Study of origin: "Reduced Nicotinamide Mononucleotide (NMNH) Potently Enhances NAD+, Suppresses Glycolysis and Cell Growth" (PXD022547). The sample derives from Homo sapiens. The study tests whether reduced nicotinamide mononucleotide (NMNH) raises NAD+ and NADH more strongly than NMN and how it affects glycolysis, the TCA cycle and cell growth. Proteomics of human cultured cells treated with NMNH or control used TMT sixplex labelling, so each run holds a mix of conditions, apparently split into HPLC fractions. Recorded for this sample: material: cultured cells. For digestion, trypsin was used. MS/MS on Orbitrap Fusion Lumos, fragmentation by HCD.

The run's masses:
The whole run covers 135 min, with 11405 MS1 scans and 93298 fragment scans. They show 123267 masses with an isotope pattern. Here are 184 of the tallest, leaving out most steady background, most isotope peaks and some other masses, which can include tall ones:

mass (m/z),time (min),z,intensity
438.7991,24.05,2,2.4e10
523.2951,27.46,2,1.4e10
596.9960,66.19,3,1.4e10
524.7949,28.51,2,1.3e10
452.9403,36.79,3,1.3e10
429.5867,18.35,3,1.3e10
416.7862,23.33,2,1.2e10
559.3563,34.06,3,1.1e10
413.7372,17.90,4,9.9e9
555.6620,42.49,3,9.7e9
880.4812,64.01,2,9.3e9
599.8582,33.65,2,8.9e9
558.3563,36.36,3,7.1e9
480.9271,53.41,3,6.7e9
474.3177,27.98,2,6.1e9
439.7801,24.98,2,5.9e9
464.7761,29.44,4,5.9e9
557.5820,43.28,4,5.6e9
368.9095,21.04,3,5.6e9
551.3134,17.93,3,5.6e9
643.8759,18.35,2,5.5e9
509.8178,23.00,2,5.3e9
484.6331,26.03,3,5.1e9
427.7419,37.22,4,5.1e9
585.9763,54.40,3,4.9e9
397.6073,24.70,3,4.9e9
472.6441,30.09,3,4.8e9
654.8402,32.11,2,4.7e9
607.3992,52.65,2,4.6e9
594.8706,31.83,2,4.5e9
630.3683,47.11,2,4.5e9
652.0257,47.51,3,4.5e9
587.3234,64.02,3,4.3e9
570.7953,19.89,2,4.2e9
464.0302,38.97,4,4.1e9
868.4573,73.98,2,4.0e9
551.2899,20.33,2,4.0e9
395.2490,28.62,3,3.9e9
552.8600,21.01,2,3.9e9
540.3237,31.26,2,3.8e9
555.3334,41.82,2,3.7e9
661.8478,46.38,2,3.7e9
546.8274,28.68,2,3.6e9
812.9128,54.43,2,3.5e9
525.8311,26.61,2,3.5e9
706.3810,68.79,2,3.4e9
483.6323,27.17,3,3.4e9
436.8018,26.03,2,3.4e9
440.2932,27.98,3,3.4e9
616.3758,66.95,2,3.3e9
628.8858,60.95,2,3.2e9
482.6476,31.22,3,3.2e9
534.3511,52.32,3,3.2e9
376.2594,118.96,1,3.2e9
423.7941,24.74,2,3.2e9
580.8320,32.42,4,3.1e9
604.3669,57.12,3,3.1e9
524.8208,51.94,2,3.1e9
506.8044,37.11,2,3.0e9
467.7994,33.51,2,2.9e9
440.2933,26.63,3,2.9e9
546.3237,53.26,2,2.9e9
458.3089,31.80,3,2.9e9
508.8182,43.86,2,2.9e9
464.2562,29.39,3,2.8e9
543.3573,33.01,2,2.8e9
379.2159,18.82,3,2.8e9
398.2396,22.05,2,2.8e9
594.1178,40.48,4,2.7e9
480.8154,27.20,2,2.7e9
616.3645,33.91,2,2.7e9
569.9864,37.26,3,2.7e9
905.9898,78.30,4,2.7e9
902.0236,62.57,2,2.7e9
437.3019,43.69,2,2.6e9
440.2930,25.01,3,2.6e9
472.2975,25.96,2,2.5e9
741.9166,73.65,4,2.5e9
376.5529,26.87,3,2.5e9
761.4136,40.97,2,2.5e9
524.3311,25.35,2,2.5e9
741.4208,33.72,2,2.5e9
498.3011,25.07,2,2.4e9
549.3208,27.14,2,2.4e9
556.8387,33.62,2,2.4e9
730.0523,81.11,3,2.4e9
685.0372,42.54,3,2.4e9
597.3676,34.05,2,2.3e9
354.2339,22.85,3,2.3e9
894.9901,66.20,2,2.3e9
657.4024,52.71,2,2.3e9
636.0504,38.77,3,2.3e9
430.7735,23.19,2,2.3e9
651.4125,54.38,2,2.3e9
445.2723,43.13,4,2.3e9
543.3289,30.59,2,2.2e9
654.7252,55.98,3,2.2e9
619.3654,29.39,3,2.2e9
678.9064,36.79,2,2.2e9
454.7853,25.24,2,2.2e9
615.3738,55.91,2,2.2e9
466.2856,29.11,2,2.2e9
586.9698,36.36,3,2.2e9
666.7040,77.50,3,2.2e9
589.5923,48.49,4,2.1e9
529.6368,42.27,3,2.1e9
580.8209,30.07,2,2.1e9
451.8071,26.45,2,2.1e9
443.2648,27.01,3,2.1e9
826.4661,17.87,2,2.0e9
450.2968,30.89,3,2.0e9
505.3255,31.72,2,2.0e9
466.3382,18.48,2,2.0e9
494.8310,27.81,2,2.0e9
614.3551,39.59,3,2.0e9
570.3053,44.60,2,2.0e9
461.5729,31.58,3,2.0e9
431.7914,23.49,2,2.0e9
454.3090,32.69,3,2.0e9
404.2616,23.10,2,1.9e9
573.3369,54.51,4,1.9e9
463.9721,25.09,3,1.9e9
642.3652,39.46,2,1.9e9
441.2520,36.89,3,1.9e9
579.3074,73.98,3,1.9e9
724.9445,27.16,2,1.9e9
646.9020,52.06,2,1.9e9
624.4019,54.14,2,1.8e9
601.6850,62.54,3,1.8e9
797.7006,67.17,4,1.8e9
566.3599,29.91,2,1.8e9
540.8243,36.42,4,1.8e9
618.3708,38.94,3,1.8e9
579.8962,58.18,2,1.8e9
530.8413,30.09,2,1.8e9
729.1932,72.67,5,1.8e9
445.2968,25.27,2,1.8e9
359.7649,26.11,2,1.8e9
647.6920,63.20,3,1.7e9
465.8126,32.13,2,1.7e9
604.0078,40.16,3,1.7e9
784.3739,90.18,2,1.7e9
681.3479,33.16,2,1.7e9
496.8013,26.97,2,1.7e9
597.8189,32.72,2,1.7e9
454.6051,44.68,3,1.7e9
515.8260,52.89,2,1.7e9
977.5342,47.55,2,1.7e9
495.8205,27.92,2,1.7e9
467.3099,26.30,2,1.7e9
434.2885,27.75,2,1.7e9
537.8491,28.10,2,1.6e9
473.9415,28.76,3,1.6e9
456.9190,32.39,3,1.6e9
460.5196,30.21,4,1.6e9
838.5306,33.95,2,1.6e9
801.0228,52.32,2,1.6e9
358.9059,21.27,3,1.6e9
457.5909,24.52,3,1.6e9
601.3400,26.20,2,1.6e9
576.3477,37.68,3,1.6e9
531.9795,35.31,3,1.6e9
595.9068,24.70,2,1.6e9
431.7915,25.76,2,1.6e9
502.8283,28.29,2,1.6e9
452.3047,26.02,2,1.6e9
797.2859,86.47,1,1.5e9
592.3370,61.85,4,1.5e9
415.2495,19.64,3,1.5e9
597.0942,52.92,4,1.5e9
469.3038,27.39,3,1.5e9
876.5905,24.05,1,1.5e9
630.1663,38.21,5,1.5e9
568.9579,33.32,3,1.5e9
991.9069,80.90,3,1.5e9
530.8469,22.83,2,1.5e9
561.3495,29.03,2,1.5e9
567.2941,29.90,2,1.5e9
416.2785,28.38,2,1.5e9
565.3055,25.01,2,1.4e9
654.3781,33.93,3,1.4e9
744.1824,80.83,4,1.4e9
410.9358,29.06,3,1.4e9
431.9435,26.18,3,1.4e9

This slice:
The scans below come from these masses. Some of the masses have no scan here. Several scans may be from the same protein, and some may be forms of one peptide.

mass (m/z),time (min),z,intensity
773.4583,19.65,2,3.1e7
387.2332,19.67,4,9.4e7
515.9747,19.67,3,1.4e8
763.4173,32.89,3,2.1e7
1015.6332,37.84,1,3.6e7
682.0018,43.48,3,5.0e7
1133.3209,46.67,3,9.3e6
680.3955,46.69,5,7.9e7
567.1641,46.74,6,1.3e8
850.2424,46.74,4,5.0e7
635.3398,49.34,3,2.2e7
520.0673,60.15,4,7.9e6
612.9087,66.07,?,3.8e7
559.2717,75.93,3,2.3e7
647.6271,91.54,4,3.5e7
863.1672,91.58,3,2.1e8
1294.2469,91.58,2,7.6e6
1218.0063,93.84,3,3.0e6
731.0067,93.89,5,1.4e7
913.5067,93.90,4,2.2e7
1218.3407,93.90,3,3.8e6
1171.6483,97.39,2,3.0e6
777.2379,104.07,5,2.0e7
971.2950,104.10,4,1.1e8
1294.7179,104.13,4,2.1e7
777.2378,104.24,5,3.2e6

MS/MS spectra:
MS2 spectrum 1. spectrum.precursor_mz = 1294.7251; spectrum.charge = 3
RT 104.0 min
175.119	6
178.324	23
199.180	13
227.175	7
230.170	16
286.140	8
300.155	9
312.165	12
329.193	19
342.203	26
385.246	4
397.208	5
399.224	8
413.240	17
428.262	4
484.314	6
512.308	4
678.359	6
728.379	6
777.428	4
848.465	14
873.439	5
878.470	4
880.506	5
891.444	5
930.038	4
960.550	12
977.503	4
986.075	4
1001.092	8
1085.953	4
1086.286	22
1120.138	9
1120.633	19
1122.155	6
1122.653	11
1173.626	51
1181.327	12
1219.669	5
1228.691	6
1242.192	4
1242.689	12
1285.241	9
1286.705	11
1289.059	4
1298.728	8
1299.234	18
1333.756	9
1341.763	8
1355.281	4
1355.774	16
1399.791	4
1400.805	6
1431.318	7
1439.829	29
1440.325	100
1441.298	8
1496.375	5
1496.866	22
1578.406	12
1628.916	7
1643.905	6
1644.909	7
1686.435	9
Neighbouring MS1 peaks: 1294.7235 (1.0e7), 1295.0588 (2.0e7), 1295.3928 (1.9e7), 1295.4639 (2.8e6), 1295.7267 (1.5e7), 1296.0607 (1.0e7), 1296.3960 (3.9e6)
Likeliest peptide: LLDAVDTYIPVPARDLEK[TMT6plex]PFLLPVEAVYSVPGR [very strong, 99%]
Fragment annotation: 1173.626: y11+ | 1439.829: y24++ | 342.203: b3+ | 329.193: y3+ | 1120.633: b18++ M+1 | 1299.234: b21++ M+1 | 413.240: b4+ | 230.170: cleaved tag | 848.465: y8+ | 199.180: a2+ | 1242.689: b20++ M+1 | 312.165: y3-NH3+ | 1122.653: y18++ M+1 | 1286.705: y12+ | 1120.138: b18++ | 300.155: int. LDA | 399.224: int. LDAV | 1341.763: y22++ | 1001.092: y16++ | 1298.728: b21++ | 286.140: int. DAV | 1644.909: y15+ M+1 | 227.175: b2+ | 1431.318: y24-NH3++ | 1122.155: y18++ | 175.119: y1+ | 1643.905: y15+ | 728.379: b7+ | 484.314: a5+ | 678.359: y6+ | 1400.805: y13+ M+1 | 891.444: b8+ | 1496.375: y25++ | 873.439: b8-H2O+ | 397.208: int. PVEA | 1355.281: b22++ | 512.308: b5+ | 1399.791: y13+ | 1242.192: b20++ | 977.503: y9+ | 385.246: a4+ | 1289.059: p-NH3+++ | 428.262: y4+ | 777.428: y7+

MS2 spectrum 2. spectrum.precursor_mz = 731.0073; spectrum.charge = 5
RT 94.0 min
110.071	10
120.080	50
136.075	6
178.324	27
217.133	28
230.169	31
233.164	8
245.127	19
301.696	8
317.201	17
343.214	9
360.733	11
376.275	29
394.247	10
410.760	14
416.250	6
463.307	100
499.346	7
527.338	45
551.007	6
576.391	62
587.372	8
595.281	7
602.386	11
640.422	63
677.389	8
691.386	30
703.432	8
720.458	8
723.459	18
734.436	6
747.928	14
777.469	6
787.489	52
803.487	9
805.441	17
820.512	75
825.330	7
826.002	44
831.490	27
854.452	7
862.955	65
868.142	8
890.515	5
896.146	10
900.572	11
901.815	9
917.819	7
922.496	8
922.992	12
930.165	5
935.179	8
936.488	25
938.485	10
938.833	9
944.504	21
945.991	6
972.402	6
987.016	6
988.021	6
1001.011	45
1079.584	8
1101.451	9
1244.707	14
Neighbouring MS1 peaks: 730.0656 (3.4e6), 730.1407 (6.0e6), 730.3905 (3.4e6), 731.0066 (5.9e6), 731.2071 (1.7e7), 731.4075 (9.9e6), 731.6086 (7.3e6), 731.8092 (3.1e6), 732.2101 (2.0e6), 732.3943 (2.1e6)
Likeliest peptide: [TMT6plex]-SPIIFIGTGEHIDDFEPFK[TMT6plex]TQPFISK[TMT6plex] [very strong, 99%]
Fragment annotation: 463.307: y2+ | 820.512: y5+ | 862.955: b14++ | 640.422: b4+ | 576.391: y3+ | 787.489: b5+ | 120.080: imm F | 1001.011: b16++ | 527.338: b3+ | 826.002: y10++ | 230.169: cleaved tag | 691.386: b11++ | 376.275: y1+ | 217.133: int. PF-CO | 831.490: int. PFK[TMT6plex]TQ | 936.488: b15++ | 944.504: b21+++ | 245.127: int. PF | 723.459: y4+ | 805.441: b13++ | 317.201: b1+ | 410.760: y5++ | 747.928: b12++ | 1244.707: b10+ | 602.386: int. PFK[TMT6plex] | 900.572: b6+ | 110.071: imm H | 901.815: b20+++ | 803.487: y5-NH3+ | 587.372: int. K[TMT6plex]TQ | 703.432: int. PFK[TMT6plex]T | 868.142: b19+++ | 499.346: a3+ | 917.819: y20+++ | 777.469: y9++ | 551.007: y10+++ | 734.436: int. FK[TMT6plex]TQ | 890.515: y11++

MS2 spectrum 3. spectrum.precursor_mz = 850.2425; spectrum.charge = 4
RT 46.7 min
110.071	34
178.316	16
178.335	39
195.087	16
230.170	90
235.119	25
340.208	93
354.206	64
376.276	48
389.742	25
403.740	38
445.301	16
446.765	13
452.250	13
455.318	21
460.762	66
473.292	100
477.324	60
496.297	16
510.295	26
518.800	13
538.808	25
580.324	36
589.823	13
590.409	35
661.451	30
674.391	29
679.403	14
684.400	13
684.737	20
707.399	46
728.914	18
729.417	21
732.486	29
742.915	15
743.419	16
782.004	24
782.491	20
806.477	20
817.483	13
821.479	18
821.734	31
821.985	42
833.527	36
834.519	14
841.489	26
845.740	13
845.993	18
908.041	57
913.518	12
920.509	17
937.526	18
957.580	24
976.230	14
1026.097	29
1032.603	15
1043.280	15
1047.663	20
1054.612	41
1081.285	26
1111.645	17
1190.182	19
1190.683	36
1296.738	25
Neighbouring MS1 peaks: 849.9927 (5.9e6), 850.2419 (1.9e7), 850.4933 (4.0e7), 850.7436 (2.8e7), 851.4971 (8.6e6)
Likeliest peptide: DK[TMT6plex]PHVNVGTIGHVDHGK[TMT6plex]TTLTAAITK[TMT6plex] [very strong, 98%]
Fragment annotation: 473.292: b2+ | 230.170: cleaved tag | 460.762: b6++ | 354.206: b4++ | 477.324: y2+ | 908.041: y13++ | 376.276: y1+ | 707.399: b4+ | 1054.612: y16++ | 403.740: b5++ | 1190.683: y19++ M+1 | 833.527: y6+ | 580.324: b9-H2O++ | 590.409: y3+ | 110.071: imm H | 661.451: y4+ | 1026.097: y15++ | 732.486: y5+ | 674.391: b11++ | 510.295: b7++ | 235.119: int. PH | 538.808: b8++ | 1296.738: y21++ | 782.004: y11++ | 957.580: y14++ | 455.318: int. K[TMT6plex]P | 684.737: y15+++ M+1 | 806.477: b5+ | 1047.663: y8+ | 1190.182: y19++ | 845.993: p-NH3++++ | 920.509: b6+ | 195.087: int. GH | 743.419: b12++ M+1 | 445.301: a2+ | 742.915: b12++ | 452.250: b6-NH3++ | 684.400: y15+++ | 845.740: p-H2O++++

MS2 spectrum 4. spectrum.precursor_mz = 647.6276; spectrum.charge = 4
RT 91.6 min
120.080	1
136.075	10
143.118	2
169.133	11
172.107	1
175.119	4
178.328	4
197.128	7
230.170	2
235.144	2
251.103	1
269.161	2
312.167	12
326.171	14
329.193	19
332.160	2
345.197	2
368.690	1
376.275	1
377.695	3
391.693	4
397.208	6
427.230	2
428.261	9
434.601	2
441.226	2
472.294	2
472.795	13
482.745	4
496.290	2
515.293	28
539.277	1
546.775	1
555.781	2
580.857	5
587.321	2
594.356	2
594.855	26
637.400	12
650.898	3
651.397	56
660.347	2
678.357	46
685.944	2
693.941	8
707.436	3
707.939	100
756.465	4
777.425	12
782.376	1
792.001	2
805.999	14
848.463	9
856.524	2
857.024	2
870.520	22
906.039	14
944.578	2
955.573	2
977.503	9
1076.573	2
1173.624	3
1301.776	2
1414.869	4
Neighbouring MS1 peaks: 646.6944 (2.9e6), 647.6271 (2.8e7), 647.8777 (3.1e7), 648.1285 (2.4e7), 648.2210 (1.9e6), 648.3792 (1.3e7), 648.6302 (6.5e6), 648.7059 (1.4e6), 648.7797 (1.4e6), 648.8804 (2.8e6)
Relative to scan 1, this peptide measures about 1294.67 Da lighter. Recurring here: scan 1's y1+, y3+, y4+, y6+, y7+, y8+, y9+ and y11+. Moved by the same mass, divided by the ion's charge: that scan's b18++ to 472.795 (b4++ here), b20++ to 594.855 (b6++ here), b21++ to 651.397 (b7++ here), b22++ to 707.939 (b8++ here).
Likeliest peptide: [TMT6plex]-DLEK[TMT6plex]PFLLPVEAVYSVPGR [very strong, 99%]
Fragment annotation: 707.939: b8++ | 651.397: b7++ | 678.357: y6+ | 515.293: y5+ | 594.855: b6++ | 870.520: b11++ | 329.193: y3+ | 805.999: b10++ | 326.171: int. PVE | 906.039: b12++ | 472.795: b4++ | 312.167: y3-NH3+ | 777.425: y7+ | 169.133: int. PV-CO | 136.075: imm Y | 977.503: y9+ | 428.261: y4+ | 848.463: y8+ | 197.128: int. PV | 397.208: int. PVEA | 1414.869: b8+ | 175.119: y1+ | 756.465: b9++ | 1173.624: y11+ | 944.578: b4+ | 587.321: b3+ | 1301.776: b7+ | 230.170: cleaved tag | 1076.573: y10+ | 660.347: y6-H2O+ | 345.197: b1+ | 955.573: b13++ | 120.080: imm F | 251.103: int. YS

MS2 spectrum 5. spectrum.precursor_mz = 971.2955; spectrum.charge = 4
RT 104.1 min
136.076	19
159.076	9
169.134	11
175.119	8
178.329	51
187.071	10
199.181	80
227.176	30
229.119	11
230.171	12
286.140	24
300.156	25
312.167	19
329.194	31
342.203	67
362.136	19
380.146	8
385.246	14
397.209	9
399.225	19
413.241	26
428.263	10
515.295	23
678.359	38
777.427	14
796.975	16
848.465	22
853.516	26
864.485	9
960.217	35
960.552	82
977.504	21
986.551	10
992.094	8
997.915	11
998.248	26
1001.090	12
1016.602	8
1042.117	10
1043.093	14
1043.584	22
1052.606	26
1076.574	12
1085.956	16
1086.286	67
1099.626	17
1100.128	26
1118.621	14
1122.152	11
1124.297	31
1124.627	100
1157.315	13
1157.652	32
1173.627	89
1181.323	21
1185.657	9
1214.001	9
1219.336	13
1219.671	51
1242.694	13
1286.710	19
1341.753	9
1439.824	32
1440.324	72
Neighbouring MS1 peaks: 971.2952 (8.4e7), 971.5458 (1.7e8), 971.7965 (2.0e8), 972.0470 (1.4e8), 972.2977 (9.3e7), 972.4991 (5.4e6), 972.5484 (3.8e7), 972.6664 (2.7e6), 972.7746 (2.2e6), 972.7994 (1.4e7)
The same neutral mass as scan 1, in a different charge state and at about the same time. Recurring here: scan 1's y8+, y9+, y11+, y12+, y16++, y18++, y22++ and y24++.
Likeliest peptide: LLDAVDTYIPVPARDLEK[TMT6plex]PFLLPVEAVYSVPGR [very strong, 99%]
Fragment annotation: 1124.627: y28+++ M+1 | 1173.627: y11+ | 960.552: y24+++ M+1 | 199.181: a2+ | 1440.324: y24++ M+1 | 342.203: b3+ | 1219.671: y31+++ M+1 | 678.359: y6+ | 960.217: y24+++ | 1157.652: y29+++ M+1 | 1439.824: y24++ | 1124.297: y28+++ | 329.194: y3+ | 227.176: b2+ | 413.241: b4+ | 998.248: y25+++ M+1 | 300.156: int. LDA | 286.140: int. DAV | 515.295: y5+ | 848.465: y8+ | 977.504: y9+ | 399.225: int. LDAV | 136.076: imm Y | 362.136: int. DTY-H2O | 312.167: y3-NH3+ | 1286.710: y12+ | 1085.956: y27+++ | 777.427: y7+ | 385.246: a4+ | 1219.336: y31+++ | 1157.315: y29+++ | 1001.090: y16++ | 230.171: cleaved tag | 1076.574: y10+ | 1122.152: y18++ | 997.915: y25+++ | 229.119: int. LD | 428.263: y4+ | 187.071: int. DA | 1341.753: y22++ | 397.209: int. PVEA | 159.076: int. DA-CO | 380.146: int. DTY | 175.119: y1+ | 992.094: y16-H2O++

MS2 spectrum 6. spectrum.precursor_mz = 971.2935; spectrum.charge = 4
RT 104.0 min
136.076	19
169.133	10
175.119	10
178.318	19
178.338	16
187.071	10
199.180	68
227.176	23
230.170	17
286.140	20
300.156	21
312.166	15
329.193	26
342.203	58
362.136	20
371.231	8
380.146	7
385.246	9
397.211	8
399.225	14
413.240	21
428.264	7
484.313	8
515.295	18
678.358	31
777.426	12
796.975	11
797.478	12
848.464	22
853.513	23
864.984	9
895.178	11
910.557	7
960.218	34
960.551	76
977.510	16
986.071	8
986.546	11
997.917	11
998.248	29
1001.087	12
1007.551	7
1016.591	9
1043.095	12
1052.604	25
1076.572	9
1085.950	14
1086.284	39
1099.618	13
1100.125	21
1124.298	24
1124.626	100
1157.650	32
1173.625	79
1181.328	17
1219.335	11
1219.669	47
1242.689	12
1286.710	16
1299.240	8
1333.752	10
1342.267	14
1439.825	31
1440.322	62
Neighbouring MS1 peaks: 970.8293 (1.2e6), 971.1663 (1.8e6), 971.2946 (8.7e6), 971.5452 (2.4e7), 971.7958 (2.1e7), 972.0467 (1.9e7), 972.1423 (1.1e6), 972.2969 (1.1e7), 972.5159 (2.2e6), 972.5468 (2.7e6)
The same precursor as scan 5 and at about the same time. The peaks in common include that scan's y12+, y16++, y24++, y24+++, y25+++, y27+++, y28+++ and y31+++.
Likeliest peptide: LLDAVDTYIPVPARDLEK[TMT6plex]PFLLPVEAVYSVPGR [very strong, 99%]
Fragment annotation: 1173.625: y11+ | 960.551: y24+++ M+1 | 199.180: a2+ | 1440.322: y24++ M+1 | 342.203: b3+ | 1219.669: y31+++ M+1 | 1086.284: y27+++ M+1 | 960.218: y24+++ | 678.358: y6+ | 1439.825: y24++ | 998.248: y25+++ M+1 | 329.193: y3+ | 1124.298: y28+++ | 227.176: b2+ | 848.464: y8+ | 413.240: b4+ | 300.156: int. LDA | 286.140: int. DAV | 362.136: int. DTY-H2O | 136.076: imm Y | 515.295: y5+ | 230.170: cleaved tag | 977.510: y9+ | 1286.710: y12+ | 312.166: y3-NH3+ | 1085.950: y27+++ | 399.225: int. LDAV | 777.426: y7+ | 1001.087: y16++ | 1219.335: y31+++ | 997.917: y25+++ | 187.071: int. DA | 175.119: y1+ | 385.246: a4+ | 1076.572: y10+ | 397.211: int. PVEA | 428.264: y4+ | 380.146: int. DTY

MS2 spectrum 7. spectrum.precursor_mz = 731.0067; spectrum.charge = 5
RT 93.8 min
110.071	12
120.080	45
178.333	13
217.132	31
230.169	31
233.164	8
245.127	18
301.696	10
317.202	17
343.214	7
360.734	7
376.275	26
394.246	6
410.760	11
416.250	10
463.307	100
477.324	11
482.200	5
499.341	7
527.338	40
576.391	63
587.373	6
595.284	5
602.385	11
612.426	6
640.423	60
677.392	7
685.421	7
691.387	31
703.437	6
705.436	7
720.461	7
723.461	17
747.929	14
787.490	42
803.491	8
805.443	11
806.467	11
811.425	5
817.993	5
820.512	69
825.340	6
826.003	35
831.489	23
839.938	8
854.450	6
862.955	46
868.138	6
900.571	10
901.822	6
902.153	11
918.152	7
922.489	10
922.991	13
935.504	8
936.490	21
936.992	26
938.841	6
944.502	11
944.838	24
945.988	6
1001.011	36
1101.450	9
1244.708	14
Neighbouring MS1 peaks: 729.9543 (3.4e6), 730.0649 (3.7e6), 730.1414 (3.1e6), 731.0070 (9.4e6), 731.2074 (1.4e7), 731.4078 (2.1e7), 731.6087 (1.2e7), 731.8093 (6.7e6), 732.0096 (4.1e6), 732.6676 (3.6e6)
The same precursor as scan 2 and at about the same time. Shared peaks include that scan's b21+++, y1+, y2+, y3+, y4+, y5+, y5++ and y10++.
Likeliest peptide: [TMT6plex]-SPIIFIGTGEHIDDFEPFK[TMT6plex]TQPFISK[TMT6plex] [very strong, 99%]
Fragment annotation: 463.307: y2+ | 820.512: y5+ | 576.391: y3+ | 640.423: b4+ | 862.955: b14++ | 120.080: imm F | 787.490: b5+ | 527.338: b3+ | 1001.011: b16++ | 826.003: y10++ | 230.169: cleaved tag | 691.387: b11++ | 217.132: int. PF-CO | 376.275: y1+ | 936.992: b15++ M+1 | 944.838: b21+++ M+1 | 831.489: int. PFK[TMT6plex]TQ | 936.490: b15++ | 245.127: int. PF | 317.202: b1+ | 723.461: y4+ | 747.929: b12++ | 1244.708: b10+ | 110.071: imm H | 410.760: y5++ | 602.385: int. PFK[TMT6plex] | 944.502: b21+++ | 805.443: b13++ | 902.153: b20+++ M+1 | 900.571: b6+ | 803.491: y5-NH3+ | 499.341: a3+ | 868.138: b19+++ | 703.437: int. PFK[TMT6plex]T | 612.426: a4+ | 587.373: int. K[TMT6plex]TQ | 901.822: b20+++

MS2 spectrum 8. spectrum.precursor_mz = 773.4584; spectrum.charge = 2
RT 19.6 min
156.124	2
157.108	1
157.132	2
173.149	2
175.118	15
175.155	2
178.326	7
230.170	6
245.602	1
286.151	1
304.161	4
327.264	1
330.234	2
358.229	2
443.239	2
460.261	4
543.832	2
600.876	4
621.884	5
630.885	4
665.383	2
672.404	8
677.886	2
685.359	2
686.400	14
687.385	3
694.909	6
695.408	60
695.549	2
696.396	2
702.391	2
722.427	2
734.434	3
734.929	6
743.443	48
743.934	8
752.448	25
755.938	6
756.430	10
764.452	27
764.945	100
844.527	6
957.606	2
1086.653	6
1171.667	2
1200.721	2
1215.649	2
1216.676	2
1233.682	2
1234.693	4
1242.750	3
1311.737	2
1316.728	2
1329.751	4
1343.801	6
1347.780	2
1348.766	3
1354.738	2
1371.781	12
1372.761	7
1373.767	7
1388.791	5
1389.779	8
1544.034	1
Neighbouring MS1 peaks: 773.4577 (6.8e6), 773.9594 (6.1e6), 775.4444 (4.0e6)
Likeliest peptide: [TMT6plex]-QK[TMT6plex]ELERER [strong, 95%]
Fragment annotation: 764.945: p-NH3++ | 764.452: p-H2O++ | 175.118: y1+ | 686.400: b7++ | 1371.781: b7+ | 1086.653: b5+ | 230.170: cleaved tag | 844.527: b3+ | 1343.801: a7+ | 621.884: b6++ | 460.261: y3+ | 304.161: y2+ | 1242.750: b6+ | 358.229: b1+ | 677.886: b7-NH3++ | 702.391: y5+ | 957.606: b4+ | 543.832: b5++ | 685.359: y5-NH3+ | 330.234: a1+ | 443.239: y3-NH3+ | 1171.667: y7-NH3+ | 286.151: y2-H2O+ | 157.108: y1-H2O+

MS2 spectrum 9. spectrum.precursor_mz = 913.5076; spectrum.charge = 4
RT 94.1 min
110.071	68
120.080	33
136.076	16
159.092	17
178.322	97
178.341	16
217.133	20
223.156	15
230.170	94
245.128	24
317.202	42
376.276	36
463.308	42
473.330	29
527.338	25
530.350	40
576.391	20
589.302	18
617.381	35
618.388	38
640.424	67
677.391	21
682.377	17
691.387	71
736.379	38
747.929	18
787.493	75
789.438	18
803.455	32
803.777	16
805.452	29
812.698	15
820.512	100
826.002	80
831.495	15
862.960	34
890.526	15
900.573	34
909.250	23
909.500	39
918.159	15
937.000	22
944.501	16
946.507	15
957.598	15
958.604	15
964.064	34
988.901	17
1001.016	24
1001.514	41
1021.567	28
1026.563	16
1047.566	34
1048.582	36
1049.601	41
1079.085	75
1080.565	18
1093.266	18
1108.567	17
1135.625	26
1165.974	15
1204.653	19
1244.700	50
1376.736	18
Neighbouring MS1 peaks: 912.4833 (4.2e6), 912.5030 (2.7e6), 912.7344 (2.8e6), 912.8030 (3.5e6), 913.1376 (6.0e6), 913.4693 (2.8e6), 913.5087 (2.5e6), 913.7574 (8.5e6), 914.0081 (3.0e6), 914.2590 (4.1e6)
Same neutral mass as scan 2, in a different charge state and at about the same time. The peaks in common include that scan's b16++, b21+++, y1+, y2+, y3+, y5+, y10++ and y11++.
Likeliest peptide: [TMT6plex]-SPIIFIGTGEHIDDFEPFK[TMT6plex]TQPFISK[TMT6plex] [very strong, 99%]
Fragment annotation: 820.512: y5+ | 230.170: cleaved tag | 826.002: y10++ | 787.493: b5+ | 1079.085: y14++ | 691.387: b11++ | 110.071: imm H | 640.424: b4+ | 1244.700: b10+ | 317.202: b1+ | 463.308: y2+ | 1001.514: b16++ M+1 | 909.500: p-NH3++++ M+1 | 376.276: y1+ | 900.573: b6+ | 964.064: y12++ | 862.960: b14++ | 120.080: imm F | 805.452: b13++ | 1021.567: y13++ | 1135.625: y15++ | 527.338: b3+ | 245.128: int. PF | 1001.016: b16++ | 909.250: p-NH3++++ | 576.391: y3+ | 217.133: int. PF-CO | 747.929: b12++ | 682.377: b11-H2O++ | 944.501: b21+++ | 223.156: y2-H2O++ | 958.604: b7+ M+1 | 957.598: b7+ | 890.526: y11++ | 831.495: int. PFK[TMT6plex]TQ

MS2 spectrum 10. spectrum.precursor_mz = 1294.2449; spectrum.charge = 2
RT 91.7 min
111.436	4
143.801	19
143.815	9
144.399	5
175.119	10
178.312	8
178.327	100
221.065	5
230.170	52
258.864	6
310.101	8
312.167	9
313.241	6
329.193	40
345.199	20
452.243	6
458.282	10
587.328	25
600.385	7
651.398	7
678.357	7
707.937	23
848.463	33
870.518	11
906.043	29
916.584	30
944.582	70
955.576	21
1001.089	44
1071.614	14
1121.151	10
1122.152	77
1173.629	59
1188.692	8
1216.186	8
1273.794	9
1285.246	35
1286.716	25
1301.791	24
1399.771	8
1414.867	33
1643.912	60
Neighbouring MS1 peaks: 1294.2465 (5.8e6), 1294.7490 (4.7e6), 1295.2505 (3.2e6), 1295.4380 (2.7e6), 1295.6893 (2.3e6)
Same neutral mass as scan 4, at another charge and at about the same time. Shared peaks include that scan's b11++, b12++, b13++, y1+, y3+, y6+, y8+ and y11+.
Likeliest peptide: [TMT6plex]-DLEK[TMT6plex]PFLLPVEAVYSVPGR [very strong, 99%]
Fragment annotation: 1122.152: y18++ | 944.582: b4+ | 1643.912: y15+ | 1173.629: y11+ | 230.170: cleaved tag | 1001.089: y16++ | 329.193: y3+ | 1285.246: p-H2O++ | 1414.867: b8+ | 848.463: y8+ | 916.584: a4+ | 906.043: b12++ | 587.328: b3+ | 1286.716: y12+ | 1301.791: b7+ | 955.576: b13++ | 345.199: b1+ | 1071.614: b15-H2O++ | 870.518: b11++ | 175.119: y1+ | 458.282: b2+ | 1121.151: b16-H2O++ | 1273.794: a7+ | 312.167: y3-NH3+ | 1188.692: b6+ | 678.357: y6+

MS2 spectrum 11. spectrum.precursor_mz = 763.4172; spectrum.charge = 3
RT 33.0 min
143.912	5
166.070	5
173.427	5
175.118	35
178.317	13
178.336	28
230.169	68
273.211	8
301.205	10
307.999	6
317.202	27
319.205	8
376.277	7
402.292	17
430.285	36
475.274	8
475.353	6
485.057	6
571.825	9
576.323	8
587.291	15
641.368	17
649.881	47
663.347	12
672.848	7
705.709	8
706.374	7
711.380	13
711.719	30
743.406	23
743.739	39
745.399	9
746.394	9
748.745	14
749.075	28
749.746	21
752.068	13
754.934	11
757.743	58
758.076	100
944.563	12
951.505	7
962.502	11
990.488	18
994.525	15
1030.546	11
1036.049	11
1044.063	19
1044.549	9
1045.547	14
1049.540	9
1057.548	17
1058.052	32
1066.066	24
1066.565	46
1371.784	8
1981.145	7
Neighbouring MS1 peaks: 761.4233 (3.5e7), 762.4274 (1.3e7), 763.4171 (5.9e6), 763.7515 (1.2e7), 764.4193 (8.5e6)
Likeliest peptide: [TMT6plex]-ASSTSTPEPTRK[TMT6plex]PWER [very strong, 99%]
Fragment annotation: 758.076: p-NH3+++ M+1 | 230.169: cleaved tag | 757.743: p-NH3+++ | 649.881: y8++ | 175.118: y1+ | 1058.052: b15++ M+1 | 990.488: b8+ | 641.368: y8-NH3++ | 1057.548: b15++ | 587.291: y4+ | 994.525: y15++ | 944.563: y5+ | 663.347: b5+ | 301.205: b1+ | 746.394: b6-H2O+ | 475.274: b3+ | 273.211: a1+ | 576.323: b4+ | 672.848: b11++

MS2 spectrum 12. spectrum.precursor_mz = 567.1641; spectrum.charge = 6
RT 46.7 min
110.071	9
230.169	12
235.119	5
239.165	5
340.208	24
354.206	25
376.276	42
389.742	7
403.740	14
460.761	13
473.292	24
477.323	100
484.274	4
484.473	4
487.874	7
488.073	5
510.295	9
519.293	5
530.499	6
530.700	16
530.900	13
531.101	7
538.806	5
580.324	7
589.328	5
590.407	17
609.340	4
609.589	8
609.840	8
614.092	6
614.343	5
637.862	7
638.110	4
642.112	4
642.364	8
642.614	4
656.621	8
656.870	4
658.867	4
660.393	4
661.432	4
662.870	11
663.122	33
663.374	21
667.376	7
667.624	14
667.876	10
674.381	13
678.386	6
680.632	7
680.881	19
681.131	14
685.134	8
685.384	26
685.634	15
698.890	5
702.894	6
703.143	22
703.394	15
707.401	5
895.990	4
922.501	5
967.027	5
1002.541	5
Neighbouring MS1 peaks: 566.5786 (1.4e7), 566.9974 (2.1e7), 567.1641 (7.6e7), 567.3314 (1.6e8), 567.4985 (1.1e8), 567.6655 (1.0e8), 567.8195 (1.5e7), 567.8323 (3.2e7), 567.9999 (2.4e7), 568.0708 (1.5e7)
Same neutral mass as scan 3, in a different charge state and at about the same time. Shared peaks include that scan's b5++, b6++, b7++, b8++, b11++, y1+, y2+ and y3+.
Likeliest peptide: DK[TMT6plex]PHVNVGTIGHVDHGK[TMT6plex]TTLTAAITK[TMT6plex] [strong, 90%]
Fragment annotation: 477.323: y2+ | 376.276: y1+ | 354.206: b4++ | 473.292: b2+ | 590.407: y3+ | 403.740: b5++ | 674.381: b11++ | 460.761: b6++ | 230.169: cleaved tag | 510.295: b7++ | 110.071: imm H | 667.376: int. DHGK[TMT6plex] | 580.324: b9-H2O++ | 589.328: b9++ | 239.165: y2++ | 707.401: b4+ | 235.119: int. PH | 538.806: b8++

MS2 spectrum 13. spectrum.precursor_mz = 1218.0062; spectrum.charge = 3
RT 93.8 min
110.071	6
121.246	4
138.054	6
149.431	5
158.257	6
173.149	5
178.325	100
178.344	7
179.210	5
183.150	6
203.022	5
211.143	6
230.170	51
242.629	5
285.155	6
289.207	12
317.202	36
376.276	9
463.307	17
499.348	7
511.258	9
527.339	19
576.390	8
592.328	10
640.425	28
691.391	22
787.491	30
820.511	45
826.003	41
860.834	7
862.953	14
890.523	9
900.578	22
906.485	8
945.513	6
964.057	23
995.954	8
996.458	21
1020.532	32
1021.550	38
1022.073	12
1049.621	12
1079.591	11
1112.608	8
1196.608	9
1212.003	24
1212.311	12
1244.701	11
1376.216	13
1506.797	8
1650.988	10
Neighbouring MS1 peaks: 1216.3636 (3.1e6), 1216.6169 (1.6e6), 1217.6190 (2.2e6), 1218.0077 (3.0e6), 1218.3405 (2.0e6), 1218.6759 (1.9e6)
Likeliest peptide: [TMT6plex]-SPIIFIGTGEHIDDFEPFK[TMT6plex]TQPFISK[TMT6plex] with an M+1 precursor [very strong, 99%]
Fragment annotation: 230.170: cleaved tag | 820.511: y5+ | 826.003: y10++ | 317.202: b1+ | 787.491: b5+ | 640.425: b4+ | 1212.003: p-NH3+++ | 964.057: y12++ | 900.578: b6+ | 691.391: b11++ | 527.339: b3+ | 463.307: y2+ | 862.953: b14++ | 1376.216: y20++ | 289.207: a1+ | 1049.621: y7+ | 1244.701: b10+ | 1650.988: y10+ | 376.276: y1+ | 890.523: y11++ | 576.390: y3+ | 499.348: a3+ | 110.071: imm H | 183.150: int. PI-CO | 211.143: int. PI

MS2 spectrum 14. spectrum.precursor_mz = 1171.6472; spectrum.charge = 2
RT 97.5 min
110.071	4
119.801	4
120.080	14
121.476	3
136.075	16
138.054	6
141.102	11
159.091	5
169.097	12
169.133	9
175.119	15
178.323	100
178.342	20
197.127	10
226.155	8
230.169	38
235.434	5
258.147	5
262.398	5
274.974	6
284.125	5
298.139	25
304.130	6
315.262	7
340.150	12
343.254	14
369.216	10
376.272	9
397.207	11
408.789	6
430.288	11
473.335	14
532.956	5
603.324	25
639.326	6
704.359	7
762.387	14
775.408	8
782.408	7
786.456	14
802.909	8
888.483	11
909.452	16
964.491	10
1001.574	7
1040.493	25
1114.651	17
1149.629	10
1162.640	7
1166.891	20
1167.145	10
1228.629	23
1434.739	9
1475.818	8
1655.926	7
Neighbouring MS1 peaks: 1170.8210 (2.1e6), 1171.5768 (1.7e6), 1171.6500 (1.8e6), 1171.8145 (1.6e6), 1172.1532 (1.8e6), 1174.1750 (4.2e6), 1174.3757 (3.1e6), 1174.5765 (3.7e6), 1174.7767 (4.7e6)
Likeliest peptide: [TMT6plex]-LSIQDNNVDLILATPPFSR [very strong, 99%]
Fragment annotation: 230.169: cleaved tag | 603.324: y5+ | 1228.629: b9+ | 1114.651: y10+ | 175.119: y1+ | 120.080: imm F | 786.456: b5+ | 343.254: b1+ | 888.483: y8+ | 430.288: b2+ | 775.408: y7+ | 1001.574: y9+ | 1162.640: p-H2O++ | 704.359: y6+ | 315.262: a1+

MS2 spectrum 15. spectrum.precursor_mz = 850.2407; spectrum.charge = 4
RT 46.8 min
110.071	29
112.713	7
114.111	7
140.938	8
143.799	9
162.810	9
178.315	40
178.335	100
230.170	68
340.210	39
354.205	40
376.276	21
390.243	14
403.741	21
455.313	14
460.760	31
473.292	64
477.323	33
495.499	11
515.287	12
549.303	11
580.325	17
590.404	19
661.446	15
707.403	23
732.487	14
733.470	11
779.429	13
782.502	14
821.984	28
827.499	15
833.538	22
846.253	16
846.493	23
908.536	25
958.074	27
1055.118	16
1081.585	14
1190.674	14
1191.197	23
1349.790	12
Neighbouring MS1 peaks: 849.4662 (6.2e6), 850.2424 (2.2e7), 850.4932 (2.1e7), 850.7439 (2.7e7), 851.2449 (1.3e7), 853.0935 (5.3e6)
The same precursor as scan 3 and at about the same time. Recurring here: that scan's b5++, b6++, y1+, y2+, y3+, y4+, y5+ and y6+.
Likeliest peptide: DK[TMT6plex]PHVNVGTIGHVDHGK[TMT6plex]TTLTAAITK[TMT6plex] [strong, 90%]
Fragment annotation: 230.170: cleaved tag | 473.292: b2+ | 354.205: b4++ | 477.323: y2+ | 460.760: b6++ | 110.071: imm H | 707.403: b4+ | 833.538: y6+ | 403.741: b5++ | 376.276: y1+ | 590.404: y3+ | 580.325: b9-H2O++ | 661.446: y4+ | 732.487: y5+

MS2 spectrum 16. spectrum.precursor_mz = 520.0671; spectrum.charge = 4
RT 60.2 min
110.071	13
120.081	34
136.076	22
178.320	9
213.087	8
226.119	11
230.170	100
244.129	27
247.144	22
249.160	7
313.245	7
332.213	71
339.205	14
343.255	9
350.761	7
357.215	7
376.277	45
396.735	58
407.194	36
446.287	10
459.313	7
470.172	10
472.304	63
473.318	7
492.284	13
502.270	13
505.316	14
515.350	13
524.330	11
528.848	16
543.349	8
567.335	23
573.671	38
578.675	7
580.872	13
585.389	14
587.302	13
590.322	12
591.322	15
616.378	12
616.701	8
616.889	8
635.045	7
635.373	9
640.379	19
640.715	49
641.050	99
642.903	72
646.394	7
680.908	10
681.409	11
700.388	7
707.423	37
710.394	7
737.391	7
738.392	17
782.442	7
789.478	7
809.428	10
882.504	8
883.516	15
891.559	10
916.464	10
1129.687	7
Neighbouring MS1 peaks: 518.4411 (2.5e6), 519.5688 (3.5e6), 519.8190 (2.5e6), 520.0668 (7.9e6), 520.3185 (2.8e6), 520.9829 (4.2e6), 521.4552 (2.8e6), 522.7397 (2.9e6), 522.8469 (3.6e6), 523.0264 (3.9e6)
Likeliest peptide: [TMT6plex]-LK[TMT6plex]QDILDEMRK[TMT6plex] with an M+1 precursor [very strong, 99%]
Fragment annotation: 230.170: cleaved tag | 642.903: b7++ | 332.213: y3++ | 472.304: b4++ | 396.735: y4++ | 376.277: y1+ | 707.423: b8++ | 567.335: y7++ | 528.848: b5++ | 585.389: b6++ | 515.350: y2-NH3+ | 343.255: b1+ | 646.394: y3-NH3+ | 578.675: y10+++ | 350.761: b2++

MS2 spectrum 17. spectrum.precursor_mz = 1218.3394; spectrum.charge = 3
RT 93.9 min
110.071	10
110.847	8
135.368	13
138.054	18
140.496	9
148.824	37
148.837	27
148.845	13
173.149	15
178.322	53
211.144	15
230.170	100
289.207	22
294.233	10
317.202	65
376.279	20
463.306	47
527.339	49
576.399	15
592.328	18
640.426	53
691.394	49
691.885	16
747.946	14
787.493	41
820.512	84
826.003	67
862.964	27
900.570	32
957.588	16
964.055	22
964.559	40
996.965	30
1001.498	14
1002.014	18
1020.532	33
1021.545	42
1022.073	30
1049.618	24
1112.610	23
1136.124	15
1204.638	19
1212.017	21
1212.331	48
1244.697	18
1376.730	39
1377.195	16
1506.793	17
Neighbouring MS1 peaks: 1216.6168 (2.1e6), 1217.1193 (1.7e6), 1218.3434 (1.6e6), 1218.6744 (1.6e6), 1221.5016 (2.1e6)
Likeliest peptide: [TMT6plex]-SPIIFIGTGEHIDDFEPFK[TMT6plex]TQPFISK[TMT6plex] with an M+2 precursor [very strong, 99%]
Fragment annotation: 230.170: cleaved tag | 820.512: y5+ | 826.003: y10++ | 317.202: b1+ | 640.426: b4+ | 691.394: b11++ | 527.339: b3+ | 463.306: y2+ | 787.493: b5+ | 964.559: y12++ M+1 | 900.570: b6+ | 862.964: b14++ | 1049.618: y7+ | 289.207: a1+ | 964.055: y12++ | 1212.017: p-NH3+++ | 376.279: y1+ | 1244.697: b10+ | 957.588: b7+ | 211.144: int. PI | 576.399: y3+ | 110.071: imm H

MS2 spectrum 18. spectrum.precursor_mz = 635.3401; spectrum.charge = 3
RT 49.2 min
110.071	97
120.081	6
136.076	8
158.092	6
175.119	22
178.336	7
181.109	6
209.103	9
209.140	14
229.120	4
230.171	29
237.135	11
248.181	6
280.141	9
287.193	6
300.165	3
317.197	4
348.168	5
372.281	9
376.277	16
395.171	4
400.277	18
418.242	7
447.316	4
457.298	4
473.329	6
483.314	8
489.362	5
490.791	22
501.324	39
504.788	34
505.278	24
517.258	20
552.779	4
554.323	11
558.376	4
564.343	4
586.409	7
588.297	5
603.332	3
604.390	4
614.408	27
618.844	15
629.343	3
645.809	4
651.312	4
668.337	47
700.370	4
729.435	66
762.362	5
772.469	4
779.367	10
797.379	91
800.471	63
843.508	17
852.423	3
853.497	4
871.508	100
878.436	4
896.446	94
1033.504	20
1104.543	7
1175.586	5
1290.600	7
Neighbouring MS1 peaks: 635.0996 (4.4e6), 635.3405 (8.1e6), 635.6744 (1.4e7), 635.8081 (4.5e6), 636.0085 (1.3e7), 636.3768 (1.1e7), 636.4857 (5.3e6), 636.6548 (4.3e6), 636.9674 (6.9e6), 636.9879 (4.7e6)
Likeliest peptide: [TMT6plex]-GITIN[Deamidated]AAHVEYSTAAR [very strong, 99%]
Fragment annotation: 871.508: b7+ | 110.071: imm H | 896.446: y8+ | 797.379: y7+ | 729.435: b5+ | 800.471: b6+ | 668.337: y6+ | 501.324: b3+ | 504.788: b8++ | 230.171: cleaved tag | 614.408: b4+ | 505.278: y5+ | 175.119: y1+ | 1033.504: y9+ | 517.258: y9++ | 400.277: b2+ | 618.844: b10++ | 209.140: int. HV-CO | 237.135: int. HV | 554.323: b9++ | 779.367: y7-H2O+ | 372.281: a2+ | 209.103: int. AH | 280.141: int. AAH | 483.314: b3-H2O+ | 136.076: imm Y | 1290.600: y12+ | 586.409: a4+ | 1104.543: y10+ | 418.242: y4+ | 158.092: y1-NH3+ | 473.329: a3+ | 181.109: int. AH-CO | 287.193: b1+ | 588.297: y11++ | 1175.586: y11+ | 317.197: y3+ | 229.120: int. IN[Deamidated] | 853.497: b7-H2O+ | 878.436: y8-H2O+ | 552.779: y10++ | 645.809: y12++ | 700.370: b11++ | 395.171: int. N[Deamidated]AAH | 651.312: y6-NH3+ | 629.343: p-H2O+++ | 300.165: y3-NH3+

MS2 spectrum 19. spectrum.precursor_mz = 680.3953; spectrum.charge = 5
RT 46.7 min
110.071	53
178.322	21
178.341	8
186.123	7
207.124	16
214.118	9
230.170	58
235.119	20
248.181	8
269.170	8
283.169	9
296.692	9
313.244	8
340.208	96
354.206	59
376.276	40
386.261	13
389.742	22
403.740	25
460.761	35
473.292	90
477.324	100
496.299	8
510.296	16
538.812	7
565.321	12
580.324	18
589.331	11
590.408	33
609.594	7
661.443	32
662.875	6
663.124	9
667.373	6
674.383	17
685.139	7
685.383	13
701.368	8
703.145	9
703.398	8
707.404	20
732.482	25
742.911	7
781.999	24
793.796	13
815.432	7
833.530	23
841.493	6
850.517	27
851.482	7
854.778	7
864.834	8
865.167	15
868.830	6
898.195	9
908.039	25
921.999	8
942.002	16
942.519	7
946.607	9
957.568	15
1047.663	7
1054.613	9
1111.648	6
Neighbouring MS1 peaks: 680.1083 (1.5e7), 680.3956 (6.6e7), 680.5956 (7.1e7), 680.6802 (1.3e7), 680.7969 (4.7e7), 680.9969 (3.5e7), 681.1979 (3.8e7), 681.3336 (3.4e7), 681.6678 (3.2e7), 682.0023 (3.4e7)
Same neutral mass as scan 3, in a different charge state and at about the same time. Recurring here: scan 3's y4+, y5+, y6+, y8+, y11++, y13++, y14++ and y16++.
Likeliest peptide: DK[TMT6plex]PHVNVGTIGHVDHGK[TMT6plex]TTLTAAITK[TMT6plex] [very strong, 99%]
Fragment annotation: 477.324: y2+ | 473.292: b2+ | 354.206: b4++ | 230.170: cleaved tag | 110.071: imm H | 376.276: y1+ | 460.761: b6++ | 590.408: y3+ | 661.443: y4+ | 908.039: y13++ | 732.482: y5+ | 403.740: b5++ | 781.999: y11++ | 833.530: y6+ | 707.404: b4+ | 235.119: int. PH | 580.324: b9-H2O++ | 674.383: b11++ | 510.296: b7++ | 207.124: int. PH-CO | 865.167: y21+++ M+1 | 957.568: y14++ | 793.796: y19+++ | 589.331: b9++ | 946.607: y7+ | 214.118: int. VN | 1054.613: y16++ | 864.834: y21+++ | 742.911: b12++ | 538.812: b8++ | 1047.663: y8+ | 186.123: int. VN-CO | 667.373: int. DHGK[TMT6plex]

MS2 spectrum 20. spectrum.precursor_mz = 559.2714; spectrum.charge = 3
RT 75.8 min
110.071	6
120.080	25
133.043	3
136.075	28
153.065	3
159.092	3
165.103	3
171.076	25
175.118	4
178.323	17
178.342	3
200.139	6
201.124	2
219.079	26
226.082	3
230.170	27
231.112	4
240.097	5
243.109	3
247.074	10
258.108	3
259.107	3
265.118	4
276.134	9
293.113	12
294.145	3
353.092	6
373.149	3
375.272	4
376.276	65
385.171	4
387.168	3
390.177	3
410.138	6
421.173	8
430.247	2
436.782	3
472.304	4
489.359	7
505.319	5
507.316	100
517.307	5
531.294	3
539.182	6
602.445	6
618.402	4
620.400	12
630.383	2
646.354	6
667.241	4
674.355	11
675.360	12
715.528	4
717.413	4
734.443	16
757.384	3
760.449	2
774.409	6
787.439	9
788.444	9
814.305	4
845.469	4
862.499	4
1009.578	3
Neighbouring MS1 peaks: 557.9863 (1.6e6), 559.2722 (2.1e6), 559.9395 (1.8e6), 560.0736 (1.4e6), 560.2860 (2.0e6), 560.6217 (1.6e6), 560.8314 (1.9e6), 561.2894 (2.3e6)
Likeliest peptide: DMYEQFQNIMK[TMT6plex] [very strong, 99%]
Fragment annotation: 507.316: y2+ | 376.276: y1+ | 136.075: imm Y | 230.170: cleaved tag | 219.079: a2+ | 120.080: imm F | 734.443: y4+ | 620.400: y3+ | 293.113: int. YE | 247.074: b2+ | 276.134: int. QF | 421.173: int. YEQ | 410.138: b3+ | 539.182: b4+ | 240.097: int. EQ-H2O | 717.413: y4-NH3+ | 845.469: y5-NH3+ | 862.499: y5+ | 667.241: b5+ | 265.118: int. YE-CO | 814.305: b6+ | 258.108: int. EQ | 243.109: int. QN | 390.177: int. FQN | 1009.578: y6+

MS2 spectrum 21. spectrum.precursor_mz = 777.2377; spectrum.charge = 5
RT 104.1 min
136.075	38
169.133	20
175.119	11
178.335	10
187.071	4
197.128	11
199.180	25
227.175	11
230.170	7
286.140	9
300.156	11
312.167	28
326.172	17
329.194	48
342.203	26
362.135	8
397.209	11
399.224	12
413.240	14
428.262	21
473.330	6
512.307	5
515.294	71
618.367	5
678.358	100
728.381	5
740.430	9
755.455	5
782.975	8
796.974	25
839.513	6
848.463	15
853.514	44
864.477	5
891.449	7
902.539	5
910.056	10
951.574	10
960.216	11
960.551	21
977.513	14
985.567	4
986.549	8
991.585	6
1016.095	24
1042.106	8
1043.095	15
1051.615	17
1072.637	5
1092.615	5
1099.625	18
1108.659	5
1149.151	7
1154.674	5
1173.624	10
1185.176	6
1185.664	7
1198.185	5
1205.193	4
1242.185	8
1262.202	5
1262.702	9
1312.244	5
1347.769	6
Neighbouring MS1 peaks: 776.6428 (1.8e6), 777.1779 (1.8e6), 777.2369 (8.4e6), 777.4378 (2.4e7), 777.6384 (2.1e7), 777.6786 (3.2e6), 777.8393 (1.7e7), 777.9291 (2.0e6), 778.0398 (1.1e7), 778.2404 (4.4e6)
Same neutral mass as scan 5, in a different charge state and at about the same time. Shared peaks include scan 5's y3+, y4+, y5+, y6+, y8+, y9+, y11+ and y24+++.
Likeliest peptide: LLDAVDTYIPVPARDLEK[TMT6plex]PFLLPVEAVYSVPGR [very strong, 99%]
Fragment annotation: 678.358: y6+ | 515.294: y5+ | 329.194: y3+ | 136.075: imm Y | 312.167: y3-NH3+ | 342.203: b3+ | 199.180: a2+ | 960.551: y24+++ M+1 | 428.262: y4+ | 169.133: int. PV-CO | 326.172: int. PVE | 848.463: y8+ | 413.240: b4+ | 977.513: y9+ | 399.224: int. LDAV | 227.175: b2+ | 197.128: int. PV | 175.119: y1+ | 397.209: int. PVEA | 300.156: int. LDA | 960.216: y24+++ | 1173.624: y11+ | 286.140: int. DAV | 1242.185: b20++ | 230.170: cleaved tag | 891.449: b8+ | 512.307: b5+ | 728.381: b7+ | 187.071: int. DA

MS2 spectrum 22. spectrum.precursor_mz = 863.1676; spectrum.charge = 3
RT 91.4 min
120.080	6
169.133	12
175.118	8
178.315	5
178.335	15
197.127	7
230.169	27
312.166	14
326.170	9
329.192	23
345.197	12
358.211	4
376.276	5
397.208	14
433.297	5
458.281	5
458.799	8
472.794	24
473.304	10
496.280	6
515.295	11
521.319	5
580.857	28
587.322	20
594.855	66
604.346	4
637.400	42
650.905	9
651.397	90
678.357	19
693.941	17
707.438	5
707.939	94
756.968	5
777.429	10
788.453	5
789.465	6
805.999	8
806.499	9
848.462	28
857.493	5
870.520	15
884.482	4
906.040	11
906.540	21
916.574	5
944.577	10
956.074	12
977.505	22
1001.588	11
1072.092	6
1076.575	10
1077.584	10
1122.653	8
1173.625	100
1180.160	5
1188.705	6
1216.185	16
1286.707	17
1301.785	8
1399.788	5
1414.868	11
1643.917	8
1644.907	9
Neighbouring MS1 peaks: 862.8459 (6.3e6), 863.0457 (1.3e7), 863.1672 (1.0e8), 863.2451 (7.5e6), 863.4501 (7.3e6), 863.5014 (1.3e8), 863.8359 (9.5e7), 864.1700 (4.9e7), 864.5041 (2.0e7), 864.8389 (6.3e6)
The same neutral mass as scan 4, in a different charge state and at about the same time. The peaks in common include that scan's y3+, y5+, y6+, y7+, y8+, y9+, y10+ and y11+.
Likeliest peptide: [TMT6plex]-DLEK[TMT6plex]PFLLPVEAVYSVPGR [very strong, 99%]
Fragment annotation: 1173.625: y11+ | 707.939: b8++ | 651.397: b7++ | 594.855: b6++ | 848.462: y8+ | 230.169: cleaved tag | 472.794: b4++ | 329.192: y3+ | 977.505: y9+ | 906.540: b12++ M+1 | 587.322: b3+ | 678.357: y6+ | 1286.707: y12+ | 870.520: b11++ | 312.166: y3-NH3+ | 397.208: int. PVEA | 345.197: b1+ | 169.133: int. PV-CO | 515.295: y5+ | 906.040: b12++ | 1414.868: b8+ | 1077.584: y10+ M+1 | 944.577: b4+ | 777.429: y7+ | 1076.575: y10+ | 326.170: int. PVE | 806.499: b10++ M+1 | 1644.907: y15+ M+1 | 175.118: y1+ | 1301.785: b7+ | 1643.917: y15+ | 805.999: b10++ | 197.127: int. PV | 1188.705: b6+ | 120.080: imm F | 496.280: int. PVEAV | 521.319: b5++ | 857.493: p-NH3+++ | 458.281: b2+ | 1399.788: y13+ | 358.211: int. PFL

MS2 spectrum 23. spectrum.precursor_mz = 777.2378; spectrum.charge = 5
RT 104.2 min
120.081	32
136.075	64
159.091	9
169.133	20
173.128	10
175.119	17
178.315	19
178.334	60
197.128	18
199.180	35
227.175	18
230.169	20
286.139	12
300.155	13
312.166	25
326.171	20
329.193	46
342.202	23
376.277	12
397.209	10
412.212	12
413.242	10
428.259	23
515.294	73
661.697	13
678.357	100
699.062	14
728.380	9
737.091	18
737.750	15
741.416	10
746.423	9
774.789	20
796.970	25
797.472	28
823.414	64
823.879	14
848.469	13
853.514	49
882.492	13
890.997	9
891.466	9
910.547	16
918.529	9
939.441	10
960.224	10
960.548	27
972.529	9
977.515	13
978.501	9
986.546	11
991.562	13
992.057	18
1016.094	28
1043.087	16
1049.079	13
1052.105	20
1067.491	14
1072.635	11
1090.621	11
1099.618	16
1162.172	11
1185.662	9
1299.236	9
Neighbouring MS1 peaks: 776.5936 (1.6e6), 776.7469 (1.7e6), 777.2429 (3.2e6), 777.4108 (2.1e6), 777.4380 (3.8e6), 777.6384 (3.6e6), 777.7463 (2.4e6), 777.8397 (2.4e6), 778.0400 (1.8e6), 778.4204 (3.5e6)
Same neutral mass as scan 5, at another charge and at about the same time. Recurring here: that scan's y1+, y3+, y4+, y5+, y6+, y8+, y9+ and y24+++.
Likeliest peptide: LLDAVDTYIPVPARDLEK[TMT6plex]PFLLPVEAVYSVPGR [strong, 90%]
Fragment annotation: 678.357: y6+ | 515.294: y5+ | 136.075: imm Y | 329.193: y3+ | 199.180: a2+ | 120.081: imm F | 312.166: y3-NH3+ | 428.259: y4+ | 342.202: b3+ | 230.169: cleaved tag | 326.171: int. PVE | 227.175: b2+ | 175.119: y1+ | 977.515: y9+ | 300.155: int. LDA | 848.469: y8+ | 286.139: int. DAV | 397.209: int. PVEA | 960.224: y24+++ | 413.242: b4+ | 728.380: b7+

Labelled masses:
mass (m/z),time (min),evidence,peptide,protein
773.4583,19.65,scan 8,[TMT6plex]-QK[TMT6plex]ELERER,ENAH
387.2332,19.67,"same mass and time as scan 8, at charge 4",[TMT6plex]-QK[TMT6plex]ELERER,ENAH
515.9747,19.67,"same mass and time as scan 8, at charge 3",[TMT6plex]-QK[TMT6plex]ELERER,ENAH
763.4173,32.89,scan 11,[TMT6plex]-ASSTSTPEPTRK[TMT6plex]PWER,ENAH
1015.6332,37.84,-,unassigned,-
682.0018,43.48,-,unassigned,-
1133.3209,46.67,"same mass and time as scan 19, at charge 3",DK[TMT6plex]PHVNVGTIGHVDHGK[TMT6plex]TTLTAAITK[TMT6plex],TUFM
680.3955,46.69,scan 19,DK[TMT6plex]PHVNVGTIGHVDHGK[TMT6plex]TTLTAAITK[TMT6plex],TUFM
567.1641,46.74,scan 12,DK[TMT6plex]PHVNVGTIGHVDHGK[TMT6plex]TTLTAAITK[TMT6plex],TUFM
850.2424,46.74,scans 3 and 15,DK[TMT6plex]PHVNVGTIGHVDHGK[TMT6plex]TTLTAAITK[TMT6plex],TUFM
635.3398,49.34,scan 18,[TMT6plex]-GITIN[Deamidated]AAHVEYSTAAR,TUFM
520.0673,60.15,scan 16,[TMT6plex]-LK[TMT6plex]QDILDEMRK[TMT6plex] with an M+1 precursor,ENAH
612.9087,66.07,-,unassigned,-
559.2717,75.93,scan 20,DMYEQFQNIMK[TMT6plex],SRP54
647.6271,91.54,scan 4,[TMT6plex]-DLEK[TMT6plex]PFLLPVEAVYSVPGR,TUFM
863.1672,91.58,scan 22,[TMT6plex]-DLEK[TMT6plex]PFLLPVEAVYSVPGR,TUFM
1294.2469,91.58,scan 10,[TMT6plex]-DLEK[TMT6plex]PFLLPVEAVYSVPGR,TUFM
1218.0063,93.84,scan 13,[TMT6plex]-SPIIFIGTGEHIDDFEPFK[TMT6plex]TQPFISK[TMT6plex] with an M+1 precursor,SRP54
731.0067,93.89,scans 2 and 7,[TMT6plex]-SPIIFIGTGEHIDDFEPFK[TMT6plex]TQPFISK[TMT6plex],SRP54
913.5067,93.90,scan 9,[TMT6plex]-SPIIFIGTGEHIDDFEPFK[TMT6plex]TQPFISK[TMT6plex],SRP54
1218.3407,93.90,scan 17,[TMT6plex]-SPIIFIGTGEHIDDFEPFK[TMT6plex]TQPFISK[TMT6plex] with an M+2 precursor,SRP54
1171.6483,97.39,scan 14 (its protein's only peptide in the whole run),[TMT6plex]-LSIQDNNVDLILATPPFSR,ARID1A (or a close relative) (rests on one peptide)
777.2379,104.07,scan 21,LLDAVDTYIPVPARDLEK[TMT6plex]PFLLPVEAVYSVPGR,TUFM
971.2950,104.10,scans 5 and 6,LLDAVDTYIPVPARDLEK[TMT6plex]PFLLPVEAVYSVPGR,TUFM
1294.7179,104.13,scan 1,LLDAVDTYIPVPARDLEK[TMT6plex]PFLLPVEAVYSVPGR,TUFM
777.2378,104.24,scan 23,LLDAVDTYIPVPARDLEK[TMT6plex]PFLLPVEAVYSVPGR,TUFM

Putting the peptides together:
- Scans 1, 3, 4, 5, 6, 10, 12, 15, 18, 19, 21, 22 and 23: 4 peptides of Elongation factor Tu, mitochondrial (TUFM, P49411). These scans cover residues 57-82, 108-123 and 242-274 of its 455 residues.
- Scans 2, 7, 9, 13, 17 and 20: 2 peptides of Signal recognition particle subunit SRP54 (SRP54, P61011). These scans cover residues 268-293 and 331-341 of its 504 residues.
- Scans 8, 11 and 16: 3 peptides of Protein enabled homolog (ENAH, Q8N8S7). These scans cover residues 153-160, 484-499 and 558-568 of its 591 residues.